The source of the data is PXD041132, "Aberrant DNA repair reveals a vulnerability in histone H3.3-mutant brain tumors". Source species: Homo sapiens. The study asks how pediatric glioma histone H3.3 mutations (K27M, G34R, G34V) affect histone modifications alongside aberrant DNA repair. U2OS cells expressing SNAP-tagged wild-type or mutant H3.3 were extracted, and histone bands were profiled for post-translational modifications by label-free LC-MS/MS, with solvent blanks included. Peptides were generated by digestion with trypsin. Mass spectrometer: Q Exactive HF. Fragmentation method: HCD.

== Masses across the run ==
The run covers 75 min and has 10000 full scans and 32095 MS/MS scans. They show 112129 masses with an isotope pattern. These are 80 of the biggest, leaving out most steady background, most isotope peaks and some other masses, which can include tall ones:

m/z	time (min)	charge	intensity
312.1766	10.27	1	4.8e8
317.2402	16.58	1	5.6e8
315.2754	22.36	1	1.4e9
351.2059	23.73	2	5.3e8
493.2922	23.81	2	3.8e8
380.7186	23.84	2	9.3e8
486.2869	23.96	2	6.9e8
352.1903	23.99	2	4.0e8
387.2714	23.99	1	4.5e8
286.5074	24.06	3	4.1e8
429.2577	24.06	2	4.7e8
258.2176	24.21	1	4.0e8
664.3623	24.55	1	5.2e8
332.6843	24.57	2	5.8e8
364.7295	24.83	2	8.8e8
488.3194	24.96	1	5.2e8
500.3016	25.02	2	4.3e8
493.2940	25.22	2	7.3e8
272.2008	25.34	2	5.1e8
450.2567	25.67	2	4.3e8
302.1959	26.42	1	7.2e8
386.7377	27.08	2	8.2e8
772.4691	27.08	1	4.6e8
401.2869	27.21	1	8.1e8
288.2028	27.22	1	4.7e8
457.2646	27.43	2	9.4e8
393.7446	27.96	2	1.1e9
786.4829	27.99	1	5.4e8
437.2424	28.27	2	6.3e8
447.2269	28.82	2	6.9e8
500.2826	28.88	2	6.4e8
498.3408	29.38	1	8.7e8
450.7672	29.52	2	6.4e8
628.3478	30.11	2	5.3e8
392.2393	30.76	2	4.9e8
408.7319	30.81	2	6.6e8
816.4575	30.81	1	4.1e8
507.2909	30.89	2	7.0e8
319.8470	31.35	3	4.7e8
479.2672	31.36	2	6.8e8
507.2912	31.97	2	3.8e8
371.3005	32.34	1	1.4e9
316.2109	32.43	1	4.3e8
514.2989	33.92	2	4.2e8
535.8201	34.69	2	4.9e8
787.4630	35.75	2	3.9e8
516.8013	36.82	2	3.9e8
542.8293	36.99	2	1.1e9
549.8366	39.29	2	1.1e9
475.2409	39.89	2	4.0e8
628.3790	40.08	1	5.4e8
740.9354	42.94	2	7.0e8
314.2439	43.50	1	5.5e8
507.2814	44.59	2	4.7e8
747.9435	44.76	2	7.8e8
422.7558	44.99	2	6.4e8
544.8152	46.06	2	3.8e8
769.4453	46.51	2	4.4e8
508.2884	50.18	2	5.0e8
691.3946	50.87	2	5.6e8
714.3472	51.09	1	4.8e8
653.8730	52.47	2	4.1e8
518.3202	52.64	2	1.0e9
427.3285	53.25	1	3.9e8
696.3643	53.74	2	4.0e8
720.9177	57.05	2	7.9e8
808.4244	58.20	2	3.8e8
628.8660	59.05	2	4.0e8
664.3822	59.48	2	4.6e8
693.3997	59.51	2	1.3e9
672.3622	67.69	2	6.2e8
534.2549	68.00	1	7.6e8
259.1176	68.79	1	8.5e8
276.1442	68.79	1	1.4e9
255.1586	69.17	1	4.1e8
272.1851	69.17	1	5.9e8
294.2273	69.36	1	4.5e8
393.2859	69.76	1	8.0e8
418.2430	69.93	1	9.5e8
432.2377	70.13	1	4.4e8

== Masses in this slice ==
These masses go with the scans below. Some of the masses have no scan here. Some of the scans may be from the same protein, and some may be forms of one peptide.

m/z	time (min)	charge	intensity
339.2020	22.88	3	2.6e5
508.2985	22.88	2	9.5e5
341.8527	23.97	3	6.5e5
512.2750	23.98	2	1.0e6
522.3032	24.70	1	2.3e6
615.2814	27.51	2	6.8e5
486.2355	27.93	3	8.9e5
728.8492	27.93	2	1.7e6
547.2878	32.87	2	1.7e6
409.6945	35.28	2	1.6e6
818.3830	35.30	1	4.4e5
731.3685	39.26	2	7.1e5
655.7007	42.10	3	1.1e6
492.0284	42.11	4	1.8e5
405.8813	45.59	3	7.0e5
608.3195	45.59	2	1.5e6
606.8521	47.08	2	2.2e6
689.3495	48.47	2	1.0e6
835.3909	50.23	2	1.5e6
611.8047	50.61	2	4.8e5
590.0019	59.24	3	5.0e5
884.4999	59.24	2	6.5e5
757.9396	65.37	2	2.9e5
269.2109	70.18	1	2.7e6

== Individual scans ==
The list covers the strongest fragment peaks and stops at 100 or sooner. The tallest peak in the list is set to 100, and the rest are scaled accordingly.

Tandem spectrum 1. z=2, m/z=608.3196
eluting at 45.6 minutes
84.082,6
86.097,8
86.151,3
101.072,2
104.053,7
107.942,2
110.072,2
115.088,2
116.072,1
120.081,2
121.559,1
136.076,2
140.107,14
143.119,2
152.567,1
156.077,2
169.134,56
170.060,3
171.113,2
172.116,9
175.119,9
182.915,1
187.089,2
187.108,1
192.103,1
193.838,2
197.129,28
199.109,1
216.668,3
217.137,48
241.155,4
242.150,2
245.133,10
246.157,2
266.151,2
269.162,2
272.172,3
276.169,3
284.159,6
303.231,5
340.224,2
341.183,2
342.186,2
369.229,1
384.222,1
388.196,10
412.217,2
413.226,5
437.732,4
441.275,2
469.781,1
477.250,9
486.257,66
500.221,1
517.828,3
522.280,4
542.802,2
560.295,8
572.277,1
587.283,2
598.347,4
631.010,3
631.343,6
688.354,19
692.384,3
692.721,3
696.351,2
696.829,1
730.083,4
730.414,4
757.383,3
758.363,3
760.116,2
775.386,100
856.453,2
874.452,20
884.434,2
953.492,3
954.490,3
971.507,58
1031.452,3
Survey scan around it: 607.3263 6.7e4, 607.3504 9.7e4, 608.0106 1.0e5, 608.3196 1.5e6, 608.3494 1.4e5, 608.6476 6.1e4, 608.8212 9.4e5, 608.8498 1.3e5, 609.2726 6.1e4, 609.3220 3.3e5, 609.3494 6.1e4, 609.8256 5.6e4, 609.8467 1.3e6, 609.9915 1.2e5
Assignment: MLPVSGAFHTR
Chance of being right: 0.99
Peaks accounted for: y1 = 175.119; y2 = 276.169; y3 = 413.226; y4 = 560.295; y6 = 688.354; y7 = 775.386; y7^2+ = 388.196; y8 = 874.452; y8^2+ = 437.732; y9 = 971.507; y9^2+ = 486.257; y10^2+ = 542.802; b2 = 245.133; b3 = 342.186; y7-H2O = 757.383; y7-NH3 = 758.363; y9-H2O = 953.492; y9-H2O^2+ = 477.250; a2 = 217.137; int. PV-CO = 169.134; int. VS = 187.108; int. PV = 197.129; int. PVS-H2O = 266.151; int. PVS = 284.159; int. PVSG = 341.183; int. PVSGA = 412.217; imm(L/I) = 86.097; imm(M) = 104.053; imm(H) = 110.072; imm(F) = 120.081; y9-H2O 13C = 954.490

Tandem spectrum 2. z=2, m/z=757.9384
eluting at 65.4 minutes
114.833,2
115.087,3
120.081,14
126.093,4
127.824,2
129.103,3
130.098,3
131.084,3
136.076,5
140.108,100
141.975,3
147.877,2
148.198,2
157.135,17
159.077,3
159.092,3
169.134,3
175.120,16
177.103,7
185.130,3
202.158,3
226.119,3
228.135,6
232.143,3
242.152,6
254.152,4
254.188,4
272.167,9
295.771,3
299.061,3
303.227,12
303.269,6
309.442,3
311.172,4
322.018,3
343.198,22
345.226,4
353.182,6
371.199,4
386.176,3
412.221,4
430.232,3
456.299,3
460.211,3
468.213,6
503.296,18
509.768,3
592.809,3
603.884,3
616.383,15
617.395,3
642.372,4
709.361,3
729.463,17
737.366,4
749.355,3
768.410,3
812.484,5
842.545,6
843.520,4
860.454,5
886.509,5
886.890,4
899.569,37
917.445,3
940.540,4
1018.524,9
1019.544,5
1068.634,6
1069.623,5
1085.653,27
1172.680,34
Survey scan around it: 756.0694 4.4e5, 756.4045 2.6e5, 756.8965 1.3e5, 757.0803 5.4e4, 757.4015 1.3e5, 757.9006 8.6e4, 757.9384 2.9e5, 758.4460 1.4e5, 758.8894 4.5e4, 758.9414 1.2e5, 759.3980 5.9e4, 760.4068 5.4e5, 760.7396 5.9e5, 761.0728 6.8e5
Assignment: SAK[Propionyl]SWGLILGTLGR
Chance of being right: 0.90
Peaks accounted for: y1 = 175.120; y2 = 232.143; y3 = 345.226; y5 = 503.296; y6 = 616.383; y7 = 729.463; y8 = 842.545; y9 = 899.569; y10 = 1085.653; y11 = 1172.680; b2 = 159.077; b3 = 343.198; b4 = 430.232; b10 = 1069.623; b12^2+ = 642.372; y10-NH3 = 1068.634; b4-H2O = 412.221; b7-H2O = 768.410; a2 = 131.084; imm(W) = 159.092

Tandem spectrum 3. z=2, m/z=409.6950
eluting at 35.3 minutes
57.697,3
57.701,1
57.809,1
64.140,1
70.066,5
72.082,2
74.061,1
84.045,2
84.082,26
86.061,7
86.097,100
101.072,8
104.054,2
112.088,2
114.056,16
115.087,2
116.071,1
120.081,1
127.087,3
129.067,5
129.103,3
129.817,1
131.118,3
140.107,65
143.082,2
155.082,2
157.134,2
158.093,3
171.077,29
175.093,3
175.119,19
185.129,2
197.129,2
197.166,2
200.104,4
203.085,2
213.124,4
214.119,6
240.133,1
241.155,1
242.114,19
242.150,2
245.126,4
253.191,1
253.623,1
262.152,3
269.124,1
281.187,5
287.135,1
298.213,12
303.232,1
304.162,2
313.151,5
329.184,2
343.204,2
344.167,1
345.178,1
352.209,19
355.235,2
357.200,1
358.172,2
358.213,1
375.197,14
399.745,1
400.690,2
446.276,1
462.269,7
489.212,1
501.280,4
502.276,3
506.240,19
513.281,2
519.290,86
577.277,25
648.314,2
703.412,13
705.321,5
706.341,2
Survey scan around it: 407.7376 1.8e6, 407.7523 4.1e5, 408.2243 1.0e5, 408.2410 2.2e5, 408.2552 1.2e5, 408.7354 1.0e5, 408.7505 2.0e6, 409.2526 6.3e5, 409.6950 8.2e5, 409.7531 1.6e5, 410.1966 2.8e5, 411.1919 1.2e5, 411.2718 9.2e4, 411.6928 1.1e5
Assignment: [Acetyl]-AGAAMAER
Chance of being right: 0.99
Peaks accounted for: y1 = 175.119; y2 = 304.162; y3 = 375.197; y4 = 506.240; y4^2+ = 253.623; y5 = 577.277; y6 = 648.314; b1 = 114.056; b2 = 171.077; b3 = 242.114; b4 = 313.151; y1-NH3 = 158.093; y2-NH3 = 287.135; y3-NH3 = 358.172; y4-NH3 = 489.212; y7-H2O^2+ = 344.167; a1 = 86.061; a2 = 143.082; a3 = 214.119; precursor-H2O^2+ = 400.690; int. GAA = 200.104; imm(E-H2O) = 84.045; imm(M) = 104.054; imm(R-NH3) = 112.088

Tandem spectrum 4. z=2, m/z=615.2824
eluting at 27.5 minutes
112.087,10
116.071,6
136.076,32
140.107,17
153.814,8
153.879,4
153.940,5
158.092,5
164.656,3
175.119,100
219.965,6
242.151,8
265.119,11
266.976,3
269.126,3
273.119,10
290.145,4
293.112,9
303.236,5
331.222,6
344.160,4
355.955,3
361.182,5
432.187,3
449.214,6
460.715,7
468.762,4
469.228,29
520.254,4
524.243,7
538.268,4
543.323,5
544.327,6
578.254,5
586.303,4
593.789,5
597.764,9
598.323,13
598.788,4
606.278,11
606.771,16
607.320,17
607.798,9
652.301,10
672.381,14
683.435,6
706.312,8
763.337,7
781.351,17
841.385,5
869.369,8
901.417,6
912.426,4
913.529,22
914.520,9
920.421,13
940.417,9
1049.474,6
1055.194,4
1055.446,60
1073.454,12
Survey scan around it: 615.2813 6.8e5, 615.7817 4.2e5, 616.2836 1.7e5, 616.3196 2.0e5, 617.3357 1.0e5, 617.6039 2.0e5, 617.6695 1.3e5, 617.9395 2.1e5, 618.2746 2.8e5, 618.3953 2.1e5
Assignment: YEREQYADR
Chance of being right: 0.99
Peaks accounted for: y1 = 175.119; y2 = 290.145; y3 = 361.182; y4 = 524.243; y5 = 652.301; y6 = 781.351; y7^2+ = 469.228; b2 = 293.112; b3 = 449.214; b4 = 578.254; b5 = 706.312; b6 = 869.369; b7 = 940.417; b8 = 1055.446; y1-NH3 = 158.092; y2-NH3 = 273.119; y3-NH3 = 344.160; y6-H2O = 763.337; y7-NH3 = 920.421; y7-NH3^2+ = 460.715; y8-NH3 = 1049.474; b3-NH3 = 432.187; a2 = 265.119; a6 = 841.385; precursor-H2O^2+ = 606.278; precursor-NH3^2+ = 606.771; imm(R-NH3) = 112.087; imm(Y) = 136.076

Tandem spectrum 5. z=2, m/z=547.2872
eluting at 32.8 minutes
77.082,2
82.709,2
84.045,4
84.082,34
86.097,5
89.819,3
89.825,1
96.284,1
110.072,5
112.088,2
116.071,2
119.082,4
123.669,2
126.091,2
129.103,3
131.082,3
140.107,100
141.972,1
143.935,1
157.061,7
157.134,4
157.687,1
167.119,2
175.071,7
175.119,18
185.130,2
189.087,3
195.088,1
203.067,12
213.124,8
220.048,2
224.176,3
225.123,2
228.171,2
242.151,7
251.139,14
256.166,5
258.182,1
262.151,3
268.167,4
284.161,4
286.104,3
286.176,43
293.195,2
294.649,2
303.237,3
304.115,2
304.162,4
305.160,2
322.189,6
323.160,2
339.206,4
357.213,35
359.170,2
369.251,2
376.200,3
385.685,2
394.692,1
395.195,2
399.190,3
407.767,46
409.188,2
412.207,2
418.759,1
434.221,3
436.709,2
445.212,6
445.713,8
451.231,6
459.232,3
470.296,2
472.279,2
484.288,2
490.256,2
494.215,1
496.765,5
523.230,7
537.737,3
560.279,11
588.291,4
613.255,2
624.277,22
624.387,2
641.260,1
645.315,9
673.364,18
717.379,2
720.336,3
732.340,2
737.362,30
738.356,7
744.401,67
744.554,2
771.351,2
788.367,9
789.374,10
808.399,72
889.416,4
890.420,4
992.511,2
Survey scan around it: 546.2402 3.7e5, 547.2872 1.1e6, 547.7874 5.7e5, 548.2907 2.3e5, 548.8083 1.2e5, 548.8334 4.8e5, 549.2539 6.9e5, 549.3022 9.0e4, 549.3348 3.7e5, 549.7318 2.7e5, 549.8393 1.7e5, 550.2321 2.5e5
Assignment: TK[Propionyl]ALTNM[Oxidation]SR
Chance of being right: 0.90
Peaks accounted for: y1 = 175.119; y2 = 262.151; y3 = 409.188; y4 = 523.230; y5 = 624.277; y6 = 737.362; y7 = 808.399; y8^2+ = 496.765; b2 = 286.176; b3 = 357.213; b4 = 470.296; y4-CH4SO = 459.232; y5-CH4SO = 560.279; y6-CH4SO = 673.364; y6-NH3 = 720.336; y7-CH4SO = 744.401; b2-H2O = 268.167; b3-H2O = 339.206; b8-H2O^2+ = 451.231; a2 = 258.182; int. K[Propionyl]AL = 369.251; imm(L/I) = 86.097; imm(R-NH3) = 112.088

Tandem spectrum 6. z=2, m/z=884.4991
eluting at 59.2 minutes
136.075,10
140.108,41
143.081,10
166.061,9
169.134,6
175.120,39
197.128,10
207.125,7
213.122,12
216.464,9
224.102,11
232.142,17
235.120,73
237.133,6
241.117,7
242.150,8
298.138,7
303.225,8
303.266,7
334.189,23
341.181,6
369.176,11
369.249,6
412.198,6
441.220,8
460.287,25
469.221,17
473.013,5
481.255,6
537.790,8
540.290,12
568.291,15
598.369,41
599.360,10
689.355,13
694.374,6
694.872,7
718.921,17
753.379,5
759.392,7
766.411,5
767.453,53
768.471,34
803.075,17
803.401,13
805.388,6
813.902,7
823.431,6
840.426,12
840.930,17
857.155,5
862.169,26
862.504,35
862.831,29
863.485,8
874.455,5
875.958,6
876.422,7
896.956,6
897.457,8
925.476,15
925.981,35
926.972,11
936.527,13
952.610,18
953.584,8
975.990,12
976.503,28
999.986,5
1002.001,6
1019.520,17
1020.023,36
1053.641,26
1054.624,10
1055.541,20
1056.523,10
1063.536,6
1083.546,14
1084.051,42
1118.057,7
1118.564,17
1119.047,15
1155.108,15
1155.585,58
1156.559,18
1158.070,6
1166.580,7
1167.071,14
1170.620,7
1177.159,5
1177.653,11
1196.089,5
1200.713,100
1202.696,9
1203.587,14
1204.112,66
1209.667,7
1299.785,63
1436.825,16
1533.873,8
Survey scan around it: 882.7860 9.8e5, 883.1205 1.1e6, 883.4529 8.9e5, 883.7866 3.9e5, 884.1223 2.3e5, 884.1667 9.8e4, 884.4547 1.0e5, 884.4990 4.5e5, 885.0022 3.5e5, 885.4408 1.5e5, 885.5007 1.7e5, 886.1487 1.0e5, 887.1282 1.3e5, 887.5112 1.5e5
Assignment: AYPHVFTK[Propionyl]GIPNVLR
Chance of being right: 0.90
Peaks accounted for: y1 = 175.120; y5 = 598.369; y7 = 768.471; y8 = 952.610; y9 = 1053.641; y10 = 1200.713; y11 = 1299.785; y12 = 1436.825; y12^2+ = 718.921; y13 = 1533.873; y13^2+ = 767.453; b4 = 469.221; b5 = 568.291; b10 = 1170.620; int. PHV = 334.189; int. PHVF = 481.255; imm(Y) = 136.075

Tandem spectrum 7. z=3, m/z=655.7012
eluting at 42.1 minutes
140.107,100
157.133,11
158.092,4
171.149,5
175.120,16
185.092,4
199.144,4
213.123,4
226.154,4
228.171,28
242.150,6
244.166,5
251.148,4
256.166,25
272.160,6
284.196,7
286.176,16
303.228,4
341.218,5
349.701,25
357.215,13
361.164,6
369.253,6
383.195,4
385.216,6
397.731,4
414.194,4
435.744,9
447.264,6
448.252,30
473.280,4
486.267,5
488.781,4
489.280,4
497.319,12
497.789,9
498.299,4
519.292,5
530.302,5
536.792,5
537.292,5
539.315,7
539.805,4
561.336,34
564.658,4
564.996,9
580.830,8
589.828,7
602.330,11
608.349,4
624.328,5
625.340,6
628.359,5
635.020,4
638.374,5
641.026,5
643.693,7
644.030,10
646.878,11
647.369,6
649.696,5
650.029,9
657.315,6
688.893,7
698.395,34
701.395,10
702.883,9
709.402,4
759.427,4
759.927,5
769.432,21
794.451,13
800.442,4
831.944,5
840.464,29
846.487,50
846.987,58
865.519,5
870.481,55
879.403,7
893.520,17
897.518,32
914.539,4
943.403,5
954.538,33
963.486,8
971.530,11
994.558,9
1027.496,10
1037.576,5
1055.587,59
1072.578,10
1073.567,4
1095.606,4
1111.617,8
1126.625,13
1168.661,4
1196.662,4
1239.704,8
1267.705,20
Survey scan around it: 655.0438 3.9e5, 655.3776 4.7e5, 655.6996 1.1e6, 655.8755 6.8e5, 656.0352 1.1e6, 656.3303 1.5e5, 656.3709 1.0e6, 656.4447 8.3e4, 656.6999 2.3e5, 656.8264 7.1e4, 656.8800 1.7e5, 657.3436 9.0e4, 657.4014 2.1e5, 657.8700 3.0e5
Assignment: TK[Propionyl]PRPSAVTTTAHLATTR
Chance of being right: 0.90
Peaks accounted for: y1 = 175.120; y4 = 448.252; y5 = 561.336; y6 = 698.395; y6^2+ = 349.701; y7 = 769.432; y7^2+ = 385.216; y8 = 870.481; y8^2+ = 435.744; y9 = 971.530; y9^2+ = 486.267; y10 = 1072.578; y10^2+ = 536.792; y16^2+ = 840.464; b2 = 286.176; b7 = 794.451; b7^2+ = 397.731; b8 = 893.520; b8^2+ = 447.264; b9^2+ = 497.789; b10 = 1095.606; b11 = 1196.662; b12 = 1267.705; b13^2+ = 702.883; b14^2+ = 759.427; y1-NH3 = 158.092; y16-NH3^2+ = 831.944; b9-H2O^2+ = 488.781; b11-H2O^2+ = 589.828; a12 = 1239.704; precursor-H2O^3+ = 649.696; precursor-NH3^3+ = 650.029; int. AVT = 272.160; int. PRPSAV = 608.349; b9-H2O^2+ 13C = 489.280; y10^2+ 13C = 537.292; b14^2+ 13C = 759.927

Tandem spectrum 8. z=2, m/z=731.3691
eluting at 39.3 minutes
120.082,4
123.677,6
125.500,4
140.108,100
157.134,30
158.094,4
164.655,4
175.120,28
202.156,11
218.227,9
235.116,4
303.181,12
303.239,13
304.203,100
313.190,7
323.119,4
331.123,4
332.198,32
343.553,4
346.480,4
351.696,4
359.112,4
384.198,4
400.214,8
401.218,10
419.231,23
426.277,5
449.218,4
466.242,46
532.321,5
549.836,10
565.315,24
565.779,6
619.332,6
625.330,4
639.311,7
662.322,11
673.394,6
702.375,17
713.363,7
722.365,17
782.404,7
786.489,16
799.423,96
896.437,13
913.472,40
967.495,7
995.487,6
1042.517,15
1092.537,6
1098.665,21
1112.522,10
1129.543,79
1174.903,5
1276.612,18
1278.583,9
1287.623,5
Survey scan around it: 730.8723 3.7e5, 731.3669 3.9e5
Assignment: K[Propionyl]FSENPHVYQR selected as M+1
Chance of being right: 0.55
Alternative assignments: [Propionyl]-KFSENPHVYQR selected as M+1 (0.20); something else (0.25)
Same sequence; the site is what is uncertain.
Fragments explained for the leading candidate: y1 = 175.120; y2 = 303.181; y3 = 466.242; y4 = 565.315; y5 = 702.375; y5^2+ = 351.696; y6 = 799.423; y6^2+ = 400.214; y7 = 913.472; y8 = 1042.517; y9 = 1129.543; y10 = 1276.612; b2 = 332.198; b3 = 419.231; b5 = 662.322; b7 = 896.437; b8 = 995.487; y1-NH3 = 158.094; y3-NH3 = 449.218; y6-NH3 = 782.404; y9-NH3 = 1112.522; b3-H2O = 401.218; a1 = 157.134; a2 = 304.203; precursor-NH3^2+ = 722.365; imm(F) = 120.082

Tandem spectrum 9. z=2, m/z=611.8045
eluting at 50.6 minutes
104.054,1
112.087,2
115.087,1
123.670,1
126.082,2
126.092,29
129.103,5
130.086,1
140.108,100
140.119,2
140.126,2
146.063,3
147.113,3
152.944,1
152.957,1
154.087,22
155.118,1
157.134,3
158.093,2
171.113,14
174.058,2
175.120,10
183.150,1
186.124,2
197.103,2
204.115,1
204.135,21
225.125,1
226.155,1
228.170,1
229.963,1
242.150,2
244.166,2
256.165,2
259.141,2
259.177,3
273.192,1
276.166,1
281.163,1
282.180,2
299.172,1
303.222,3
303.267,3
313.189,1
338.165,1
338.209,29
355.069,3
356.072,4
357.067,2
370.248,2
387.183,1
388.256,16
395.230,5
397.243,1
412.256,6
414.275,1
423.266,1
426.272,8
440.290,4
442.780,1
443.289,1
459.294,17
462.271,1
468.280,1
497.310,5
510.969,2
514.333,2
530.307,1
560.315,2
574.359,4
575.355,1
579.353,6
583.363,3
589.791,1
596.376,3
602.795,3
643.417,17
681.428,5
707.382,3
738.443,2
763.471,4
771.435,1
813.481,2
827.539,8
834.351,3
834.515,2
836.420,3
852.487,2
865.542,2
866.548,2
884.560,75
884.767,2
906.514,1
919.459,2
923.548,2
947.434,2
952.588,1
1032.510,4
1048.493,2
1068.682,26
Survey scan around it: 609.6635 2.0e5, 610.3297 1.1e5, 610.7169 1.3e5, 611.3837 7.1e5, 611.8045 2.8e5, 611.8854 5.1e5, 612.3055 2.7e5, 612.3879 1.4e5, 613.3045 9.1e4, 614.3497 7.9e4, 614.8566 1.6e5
Assignment: [Acetyl]-MGREFGNLTR
Chance of being right: 0.90
Peaks accounted for: y1 = 175.120; y2 = 276.166; y5 = 560.315; y6 = 707.382; y7 = 836.420; b1 = 174.058; b3 = 387.183; b7 = 834.351; b8 = 947.434; b9 = 1048.493; y1-NH3 = 158.093; y2-NH3 = 259.141; y9-NH3 = 1032.510; a1 = 146.063; precursor-H2O^2+ = 602.795; imm(M) = 104.054; imm(R-NH3) = 112.087

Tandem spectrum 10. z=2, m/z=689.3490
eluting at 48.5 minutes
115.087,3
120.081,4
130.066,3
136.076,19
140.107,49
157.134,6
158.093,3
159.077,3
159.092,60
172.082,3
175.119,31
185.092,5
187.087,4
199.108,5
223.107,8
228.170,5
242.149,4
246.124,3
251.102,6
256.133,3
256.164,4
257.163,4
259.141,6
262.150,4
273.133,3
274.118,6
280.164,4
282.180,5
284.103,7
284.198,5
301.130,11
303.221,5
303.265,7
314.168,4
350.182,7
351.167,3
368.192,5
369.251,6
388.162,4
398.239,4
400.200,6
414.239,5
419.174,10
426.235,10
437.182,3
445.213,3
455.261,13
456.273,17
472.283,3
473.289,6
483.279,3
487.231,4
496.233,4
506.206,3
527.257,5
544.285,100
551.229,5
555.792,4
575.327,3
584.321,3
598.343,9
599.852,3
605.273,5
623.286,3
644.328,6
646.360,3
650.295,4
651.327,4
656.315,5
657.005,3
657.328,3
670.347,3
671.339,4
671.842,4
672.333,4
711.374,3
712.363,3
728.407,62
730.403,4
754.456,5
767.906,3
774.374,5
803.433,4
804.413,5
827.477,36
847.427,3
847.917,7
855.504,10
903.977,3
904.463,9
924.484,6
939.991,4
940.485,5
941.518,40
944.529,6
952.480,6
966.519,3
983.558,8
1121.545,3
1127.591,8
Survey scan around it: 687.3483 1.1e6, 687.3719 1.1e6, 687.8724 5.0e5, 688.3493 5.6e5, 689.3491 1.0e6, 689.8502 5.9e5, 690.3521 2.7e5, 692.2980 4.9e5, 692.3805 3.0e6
Assignment: YSWNVK[Propionyl]PNASR
Chance of being right: 0.90
Peaks accounted for: y1 = 175.119; y2 = 262.150; y5 = 544.285; y6 = 728.407; y7 = 827.477; y7^2+ = 414.239; y8 = 941.518; y9 = 1127.591; b2 = 251.102; b3 = 437.182; b4 = 551.229; b5 = 650.295; y1-NH3 = 158.093; y5-NH3 = 527.257; y6-NH3 = 711.374; y8-NH3 = 924.484; y9-NH3^2+ = 555.792; b3-H2O = 419.174; a2 = 223.107; int. AS = 159.077; int. SW-CO = 246.124; int. WN-CO = 273.133; int. SW = 274.118; int. K[Propionyl]P = 282.180; int. VK[Propionyl] = 284.198; int. WN = 301.130; int. SWN = 388.162; int. NVK[Propionyl] = 398.239; int. WNV = 400.200; int. SWNV = 487.231; int. WNVK[Propionyl] = 584.321; imm(Y) = 136.076; imm(W) = 159.092

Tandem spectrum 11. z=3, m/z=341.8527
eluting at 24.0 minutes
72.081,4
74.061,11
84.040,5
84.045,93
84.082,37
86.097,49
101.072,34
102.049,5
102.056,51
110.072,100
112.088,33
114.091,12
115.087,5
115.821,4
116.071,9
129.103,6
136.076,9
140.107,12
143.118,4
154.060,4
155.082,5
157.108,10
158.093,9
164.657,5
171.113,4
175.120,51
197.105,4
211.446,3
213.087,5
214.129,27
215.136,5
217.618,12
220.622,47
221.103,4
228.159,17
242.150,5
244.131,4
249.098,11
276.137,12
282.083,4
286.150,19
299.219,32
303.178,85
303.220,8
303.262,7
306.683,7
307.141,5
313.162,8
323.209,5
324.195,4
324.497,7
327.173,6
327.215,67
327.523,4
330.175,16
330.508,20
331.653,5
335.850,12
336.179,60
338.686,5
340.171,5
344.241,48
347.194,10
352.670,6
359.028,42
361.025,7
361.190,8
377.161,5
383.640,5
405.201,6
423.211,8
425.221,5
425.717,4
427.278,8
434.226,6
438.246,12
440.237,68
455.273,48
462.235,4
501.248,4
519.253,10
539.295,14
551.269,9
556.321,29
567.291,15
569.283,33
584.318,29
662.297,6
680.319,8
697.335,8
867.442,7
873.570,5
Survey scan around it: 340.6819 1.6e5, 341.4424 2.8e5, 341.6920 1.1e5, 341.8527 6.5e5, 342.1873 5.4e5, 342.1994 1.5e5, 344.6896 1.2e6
Assignment: RGLQEHQR
Chance of being right: 0.99
Peaks accounted for: y1 = 175.120; y2 = 303.178; y3 = 440.237; y3^2+ = 220.622; y4 = 569.283; y5 = 697.335; y7 = 867.442; y7^2+ = 434.226; b2 = 214.129; b3 = 327.215; b4 = 455.273; b5 = 584.318; b6^2+ = 361.190; b7^2+ = 425.221; y1-H2O = 157.108; y1-NH3 = 158.093; y2-NH3 = 286.150; y3-NH3 = 423.211; y4-H2O = 551.269; y4-H2O^2+ = 276.137; y5-NH3 = 680.319; y5-H2O^2+ = 340.171; y7-NH3^2+ = 425.717; b2-NH3 = 197.105; b4-NH3 = 438.246; b5-NH3 = 567.291; a3 = 299.219; a4 = 427.278; a5 = 556.321; precursor-H2O^3+ = 335.850; precursor-NH3^3+ = 336.179; int. GL-CO = 143.118; int. GL = 171.113; int. LQ = 242.150; imm(E-H2O) = 84.045; imm(L/I) = 86.097; imm(Q) = 101.072; imm(E) = 102.056; imm(H) = 110.072; imm(R-NH3) = 112.088

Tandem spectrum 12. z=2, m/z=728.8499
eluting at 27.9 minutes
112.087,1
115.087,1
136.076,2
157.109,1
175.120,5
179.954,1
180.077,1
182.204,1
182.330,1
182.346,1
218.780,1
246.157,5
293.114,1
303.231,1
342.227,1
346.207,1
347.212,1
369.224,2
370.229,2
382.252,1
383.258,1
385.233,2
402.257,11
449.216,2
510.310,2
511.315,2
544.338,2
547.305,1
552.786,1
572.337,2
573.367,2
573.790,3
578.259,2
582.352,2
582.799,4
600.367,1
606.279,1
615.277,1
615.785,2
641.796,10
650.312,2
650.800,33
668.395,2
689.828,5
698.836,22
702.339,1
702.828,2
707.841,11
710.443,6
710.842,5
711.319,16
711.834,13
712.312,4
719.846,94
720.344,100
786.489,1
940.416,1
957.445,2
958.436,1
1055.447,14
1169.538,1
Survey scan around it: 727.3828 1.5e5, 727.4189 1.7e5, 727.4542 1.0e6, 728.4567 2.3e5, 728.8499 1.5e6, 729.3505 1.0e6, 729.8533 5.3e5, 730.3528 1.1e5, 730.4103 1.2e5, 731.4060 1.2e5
Against scan 4, the neutral mass is about 227.13 Da heavier. The peaks in common include that scan's b2, b3, b4, b7, b8 and y1. Moved by the same mass, divided by the ion's charge: that scan's y7^2+ to 582.799 (y9^2+ here).
Assignment: YEREQYADRAR
Chance of being right: 0.99
Peaks accounted for: y1 = 175.120; y2 = 246.157; y3 = 402.257; y9^2+ = 582.799; b2 = 293.114; b3 = 449.216; b4 = 578.259; b7 = 940.416; b8 = 1055.447; b9^2+ = 606.279; b10^2+ = 641.796; y1-H2O = 157.109; y3-NH3 = 385.233; y9-H2O^2+ = 573.790; precursor-H2O^2+ = 719.846; precursor-NH3^2+ = 720.344; imm(R-NH3) = 112.087; imm(Y) = 136.076

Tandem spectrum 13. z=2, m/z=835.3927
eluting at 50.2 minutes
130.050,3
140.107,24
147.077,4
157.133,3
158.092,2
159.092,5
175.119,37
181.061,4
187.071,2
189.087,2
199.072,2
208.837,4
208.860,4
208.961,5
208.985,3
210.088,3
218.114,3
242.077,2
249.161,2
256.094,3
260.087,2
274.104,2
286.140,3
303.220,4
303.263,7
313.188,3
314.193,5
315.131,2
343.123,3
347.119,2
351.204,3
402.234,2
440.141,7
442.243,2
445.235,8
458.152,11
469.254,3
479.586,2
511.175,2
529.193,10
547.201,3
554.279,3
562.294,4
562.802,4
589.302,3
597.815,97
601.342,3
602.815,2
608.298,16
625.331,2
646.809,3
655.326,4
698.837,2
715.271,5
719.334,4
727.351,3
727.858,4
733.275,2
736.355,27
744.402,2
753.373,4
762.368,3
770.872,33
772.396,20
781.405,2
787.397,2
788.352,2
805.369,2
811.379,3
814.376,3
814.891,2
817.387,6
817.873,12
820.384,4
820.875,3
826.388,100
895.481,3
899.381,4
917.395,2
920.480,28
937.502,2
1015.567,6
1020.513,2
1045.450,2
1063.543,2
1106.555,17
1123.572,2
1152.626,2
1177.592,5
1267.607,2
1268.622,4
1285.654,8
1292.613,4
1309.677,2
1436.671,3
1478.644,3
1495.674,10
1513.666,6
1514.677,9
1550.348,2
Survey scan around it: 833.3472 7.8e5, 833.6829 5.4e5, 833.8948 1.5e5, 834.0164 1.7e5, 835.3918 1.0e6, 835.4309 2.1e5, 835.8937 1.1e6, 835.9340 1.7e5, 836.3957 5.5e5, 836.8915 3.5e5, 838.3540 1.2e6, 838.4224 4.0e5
Assignment: ESGSDAWK[Propionyl]QYMRR
Chance of being right: 0.90
Peaks accounted for: y1 = 175.119; y4 = 625.331; y5 = 753.373; y6 = 937.502; y6^2+ = 469.254; y7 = 1123.572; y7^2+ = 562.294; y8^2+ = 597.815; y9^2+ = 655.326; y10^2+ = 698.837; y11^2+ = 727.351; y12^2+ = 770.872; b3 = 274.104; b6 = 547.201; b7 = 733.275; b8 = 917.395; b9 = 1045.450; b12 = 1495.674; y1-NH3 = 158.092; y2-NH3 = 314.193; y3-NH3 = 445.235; y4-NH3 = 608.298; y5-NH3 = 736.355; y6-NH3 = 920.480; y7-NH3 = 1106.555; y8-NH3 = 1177.592; y8-NH3^2+ = 589.302; y9-NH3 = 1292.613; y9-NH3^2+ = 646.809; y11-NH3 = 1436.671; y12-NH3^2+ = 762.368; b2-H2O = 199.072; b3-H2O = 256.094; b4-H2O = 343.123; b5-H2O = 458.152; b6-H2O = 529.193; b7-H2O = 715.271; b8-H2O = 899.381; b12-NH3 = 1478.644; a2 = 189.087; precursor-H2O^2+ = 826.388; int. DA = 187.071; int. GSD-H2O = 242.077; int. GSD = 260.087; int. K[Propionyl]Q = 313.188; int. SGSD = 347.119; int. AWK[Propionyl] = 442.243; imm(W) = 159.092; y11^2+ 13C = 727.858

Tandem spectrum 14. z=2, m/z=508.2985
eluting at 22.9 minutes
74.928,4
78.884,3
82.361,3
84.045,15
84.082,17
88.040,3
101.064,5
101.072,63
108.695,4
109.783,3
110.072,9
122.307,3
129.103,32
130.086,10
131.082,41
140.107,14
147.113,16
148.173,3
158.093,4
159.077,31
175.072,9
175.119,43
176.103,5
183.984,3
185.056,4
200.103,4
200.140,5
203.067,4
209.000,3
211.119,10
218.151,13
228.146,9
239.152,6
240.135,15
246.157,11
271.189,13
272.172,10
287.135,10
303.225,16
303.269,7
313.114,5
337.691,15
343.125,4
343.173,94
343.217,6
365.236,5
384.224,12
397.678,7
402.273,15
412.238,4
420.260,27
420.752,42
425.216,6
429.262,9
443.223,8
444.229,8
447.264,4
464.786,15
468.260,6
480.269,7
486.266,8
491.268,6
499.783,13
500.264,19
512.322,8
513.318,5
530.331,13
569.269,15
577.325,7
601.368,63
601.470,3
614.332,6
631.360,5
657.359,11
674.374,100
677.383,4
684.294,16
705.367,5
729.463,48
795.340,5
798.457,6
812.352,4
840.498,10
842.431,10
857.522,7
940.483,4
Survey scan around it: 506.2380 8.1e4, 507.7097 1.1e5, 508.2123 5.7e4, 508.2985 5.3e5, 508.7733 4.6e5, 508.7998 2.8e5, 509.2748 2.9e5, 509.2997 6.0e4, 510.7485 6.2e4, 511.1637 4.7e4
Assignment: SAQKAQK[Propionyl]AK
Chance of being right: 0.90
Peaks accounted for: y1 = 147.113; y2 = 218.151; y3 = 402.273; y4 = 530.331; y5 = 601.368; y6 = 729.463; y6^2+ = 365.236; y7 = 857.522; y7^2+ = 429.262; y8^2+ = 464.786; b2 = 159.077; b3 = 287.135; b5 = 486.266; b6 = 614.332; b7 = 798.457; y1-H2O = 129.103; y1-NH3 = 130.086; y2-H2O = 200.140; y4-H2O = 512.322; y7-NH3 = 840.498; y7-NH3^2+ = 420.752; b5-H2O = 468.260; a2 = 131.082; precursor-NH3^2+ = 499.783; int. AQK[Propionyl] = 384.224; imm(Q-NH3) = 84.045; imm(K-NH3) = 84.082; imm(Q) = 101.072

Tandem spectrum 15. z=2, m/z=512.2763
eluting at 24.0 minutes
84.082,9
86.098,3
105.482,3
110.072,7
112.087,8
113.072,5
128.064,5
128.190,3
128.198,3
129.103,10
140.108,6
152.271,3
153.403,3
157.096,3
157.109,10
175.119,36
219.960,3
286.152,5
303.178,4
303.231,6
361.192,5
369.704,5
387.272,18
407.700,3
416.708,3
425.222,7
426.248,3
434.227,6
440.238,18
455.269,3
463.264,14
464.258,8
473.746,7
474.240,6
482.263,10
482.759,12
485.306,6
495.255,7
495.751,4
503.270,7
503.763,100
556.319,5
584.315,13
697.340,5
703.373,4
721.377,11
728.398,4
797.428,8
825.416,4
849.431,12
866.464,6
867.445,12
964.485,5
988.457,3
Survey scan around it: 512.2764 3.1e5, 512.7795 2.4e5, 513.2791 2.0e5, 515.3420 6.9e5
Same neutral mass as scan 11, at another charge and at about the same time. Recurring here: scan 11's b6^2+, b7^2+, y1, y2, y3, y5, y7 and y7^2+.
Assignment: RGLQEHQR
Chance of being right: 0.99
Peaks accounted for: y1 = 175.119; y2 = 303.178; y3 = 440.238; y5 = 697.340; y7 = 867.445; y7^2+ = 434.227; b4 = 455.269; b5 = 584.315; b6 = 721.377; b6^2+ = 361.192; b7 = 849.431; b7^2+ = 425.222; y1-H2O = 157.109; y2-NH3 = 286.152; b7-NH3^2+ = 416.708; a5 = 556.319; precursor-H2O^2+ = 503.270; precursor-NH3^2+ = 503.763; imm(L/I) = 86.098; imm(H) = 110.072; imm(R-NH3) = 112.087

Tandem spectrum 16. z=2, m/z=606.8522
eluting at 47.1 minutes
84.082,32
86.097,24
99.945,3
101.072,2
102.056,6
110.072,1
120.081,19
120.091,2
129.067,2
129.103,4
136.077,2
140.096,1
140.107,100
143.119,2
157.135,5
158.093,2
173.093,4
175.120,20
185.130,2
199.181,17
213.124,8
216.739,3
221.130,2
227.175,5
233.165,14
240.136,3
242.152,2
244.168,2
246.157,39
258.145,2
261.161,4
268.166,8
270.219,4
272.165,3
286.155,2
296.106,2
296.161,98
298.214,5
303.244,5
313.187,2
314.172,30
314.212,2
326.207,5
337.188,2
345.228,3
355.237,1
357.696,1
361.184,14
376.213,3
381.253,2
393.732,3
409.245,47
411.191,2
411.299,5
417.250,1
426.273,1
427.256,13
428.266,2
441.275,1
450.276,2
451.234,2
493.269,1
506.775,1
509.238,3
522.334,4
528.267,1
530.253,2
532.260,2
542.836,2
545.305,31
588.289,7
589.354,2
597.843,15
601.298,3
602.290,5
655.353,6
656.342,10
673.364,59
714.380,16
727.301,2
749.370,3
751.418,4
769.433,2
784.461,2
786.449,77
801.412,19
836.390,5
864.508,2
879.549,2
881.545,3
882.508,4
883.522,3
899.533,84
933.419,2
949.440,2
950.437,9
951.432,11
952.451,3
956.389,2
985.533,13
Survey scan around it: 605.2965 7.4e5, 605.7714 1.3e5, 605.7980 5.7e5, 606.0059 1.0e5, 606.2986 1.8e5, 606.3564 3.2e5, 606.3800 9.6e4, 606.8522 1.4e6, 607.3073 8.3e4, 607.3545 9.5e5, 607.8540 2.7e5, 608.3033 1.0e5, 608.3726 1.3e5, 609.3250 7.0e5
Assignment: EK[Propionyl]LLQK[Propionyl]DAR
Chance of being right: 0.90
Peaks accounted for: y1 = 175.120; y2 = 246.157; y3 = 361.184; y4 = 545.305; y5 = 673.364; y5^2+ = 337.188; y6 = 786.449; y6^2+ = 393.732; y7 = 899.533; b2 = 314.172; b3 = 427.256; y1-NH3 = 158.093; y5-H2O = 655.353; y5-NH3 = 656.342; y7-NH3 = 882.508; b2-H2O = 296.161; b3-H2O = 409.245; b4-H2O = 522.334; a1 = 102.056; precursor-H2O^2+ = 597.843; int. LL-CO = 199.181; int. LL = 227.175; int. LQ = 242.152; int. K[Propionyl]L-CO = 270.219; int. K[Propionyl]L = 298.214; int. QK[Propionyl] = 313.187; int. LLQ = 355.237; int. K[Propionyl]LL = 411.299; int. LQK[Propionyl] = 426.273; imm(L/I) = 86.097; imm(Q) = 101.072

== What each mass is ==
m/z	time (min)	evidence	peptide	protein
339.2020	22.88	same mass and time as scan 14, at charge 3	SAQKAQK[Propionyl]AK	EEF1A1 (or a close relative)
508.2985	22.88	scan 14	SAQKAQK[Propionyl]AK	EEF1A1 (or a close relative)
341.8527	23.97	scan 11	RGLQEHQR	MPV17
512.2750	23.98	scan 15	RGLQEHQR	MPV17
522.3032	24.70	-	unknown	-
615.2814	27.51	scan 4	YEREQYADR	RBM4
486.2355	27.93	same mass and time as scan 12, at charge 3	YEREQYADRAR	RBM4
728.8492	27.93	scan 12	YEREQYADRAR	RBM4
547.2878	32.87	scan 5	TK[Propionyl]ALTNM[Oxidation]SR	POLDIP3
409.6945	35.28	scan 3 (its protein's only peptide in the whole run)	[Acetyl]-AGAAMAER	SAPCD2 (rests on one peptide)
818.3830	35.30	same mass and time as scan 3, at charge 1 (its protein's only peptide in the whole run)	[Acetyl]-AGAAMAER	SAPCD2 (rests on one peptide)
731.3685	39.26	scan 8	K[Propionyl]FSENPHVYQR selected as M+1 (uncertain)	DUSP11, if the peptide is right
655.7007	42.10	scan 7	TK[Propionyl]PRPSAVTTTAHLATTR	TREX1
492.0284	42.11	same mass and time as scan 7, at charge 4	TK[Propionyl]PRPSAVTTTAHLATTR	TREX1
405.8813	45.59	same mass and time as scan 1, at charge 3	MLPVSGAFHTR	MCAT
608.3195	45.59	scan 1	MLPVSGAFHTR	MCAT
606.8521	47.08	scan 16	EK[Propionyl]LLQK[Propionyl]DAR	POLDIP3
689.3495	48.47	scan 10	YSWNVK[Propionyl]PNASR	DUSP11
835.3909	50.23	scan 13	ESGSDAWK[Propionyl]QYMRR	ALDH7A1
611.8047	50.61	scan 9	[Acetyl]-MGREFGNLTR	UQCRQ
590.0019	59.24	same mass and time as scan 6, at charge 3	AYPHVFTK[Propionyl]GIPNVLR	UQCRQ
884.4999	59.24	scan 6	AYPHVFTK[Propionyl]GIPNVLR	UQCRQ
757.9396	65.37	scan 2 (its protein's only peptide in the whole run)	SAK[Propionyl]SWGLILGTLGR	DPH1 (rests on one peptide)
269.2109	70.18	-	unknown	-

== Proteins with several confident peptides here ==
- Scans 4 and 12: 2 peptides of RNA-binding protein 4 (RBM4, Q9BWF3). These scans cover residues 350-360 of its 364 residues.
- Scans 5 and 16: 2 peptides of Polymerase delta-interacting protein 3 (POLDIP3, Q9BY77). These scans cover residues 76-84 and 247-255 of its 421 residues.
- Scans 6 and 9: 2 peptides of Cytochrome b-c1 complex subunit 8 (UQCRQ, O14949). These scans cover residues 1-10 and 26-40 of its 82 residues.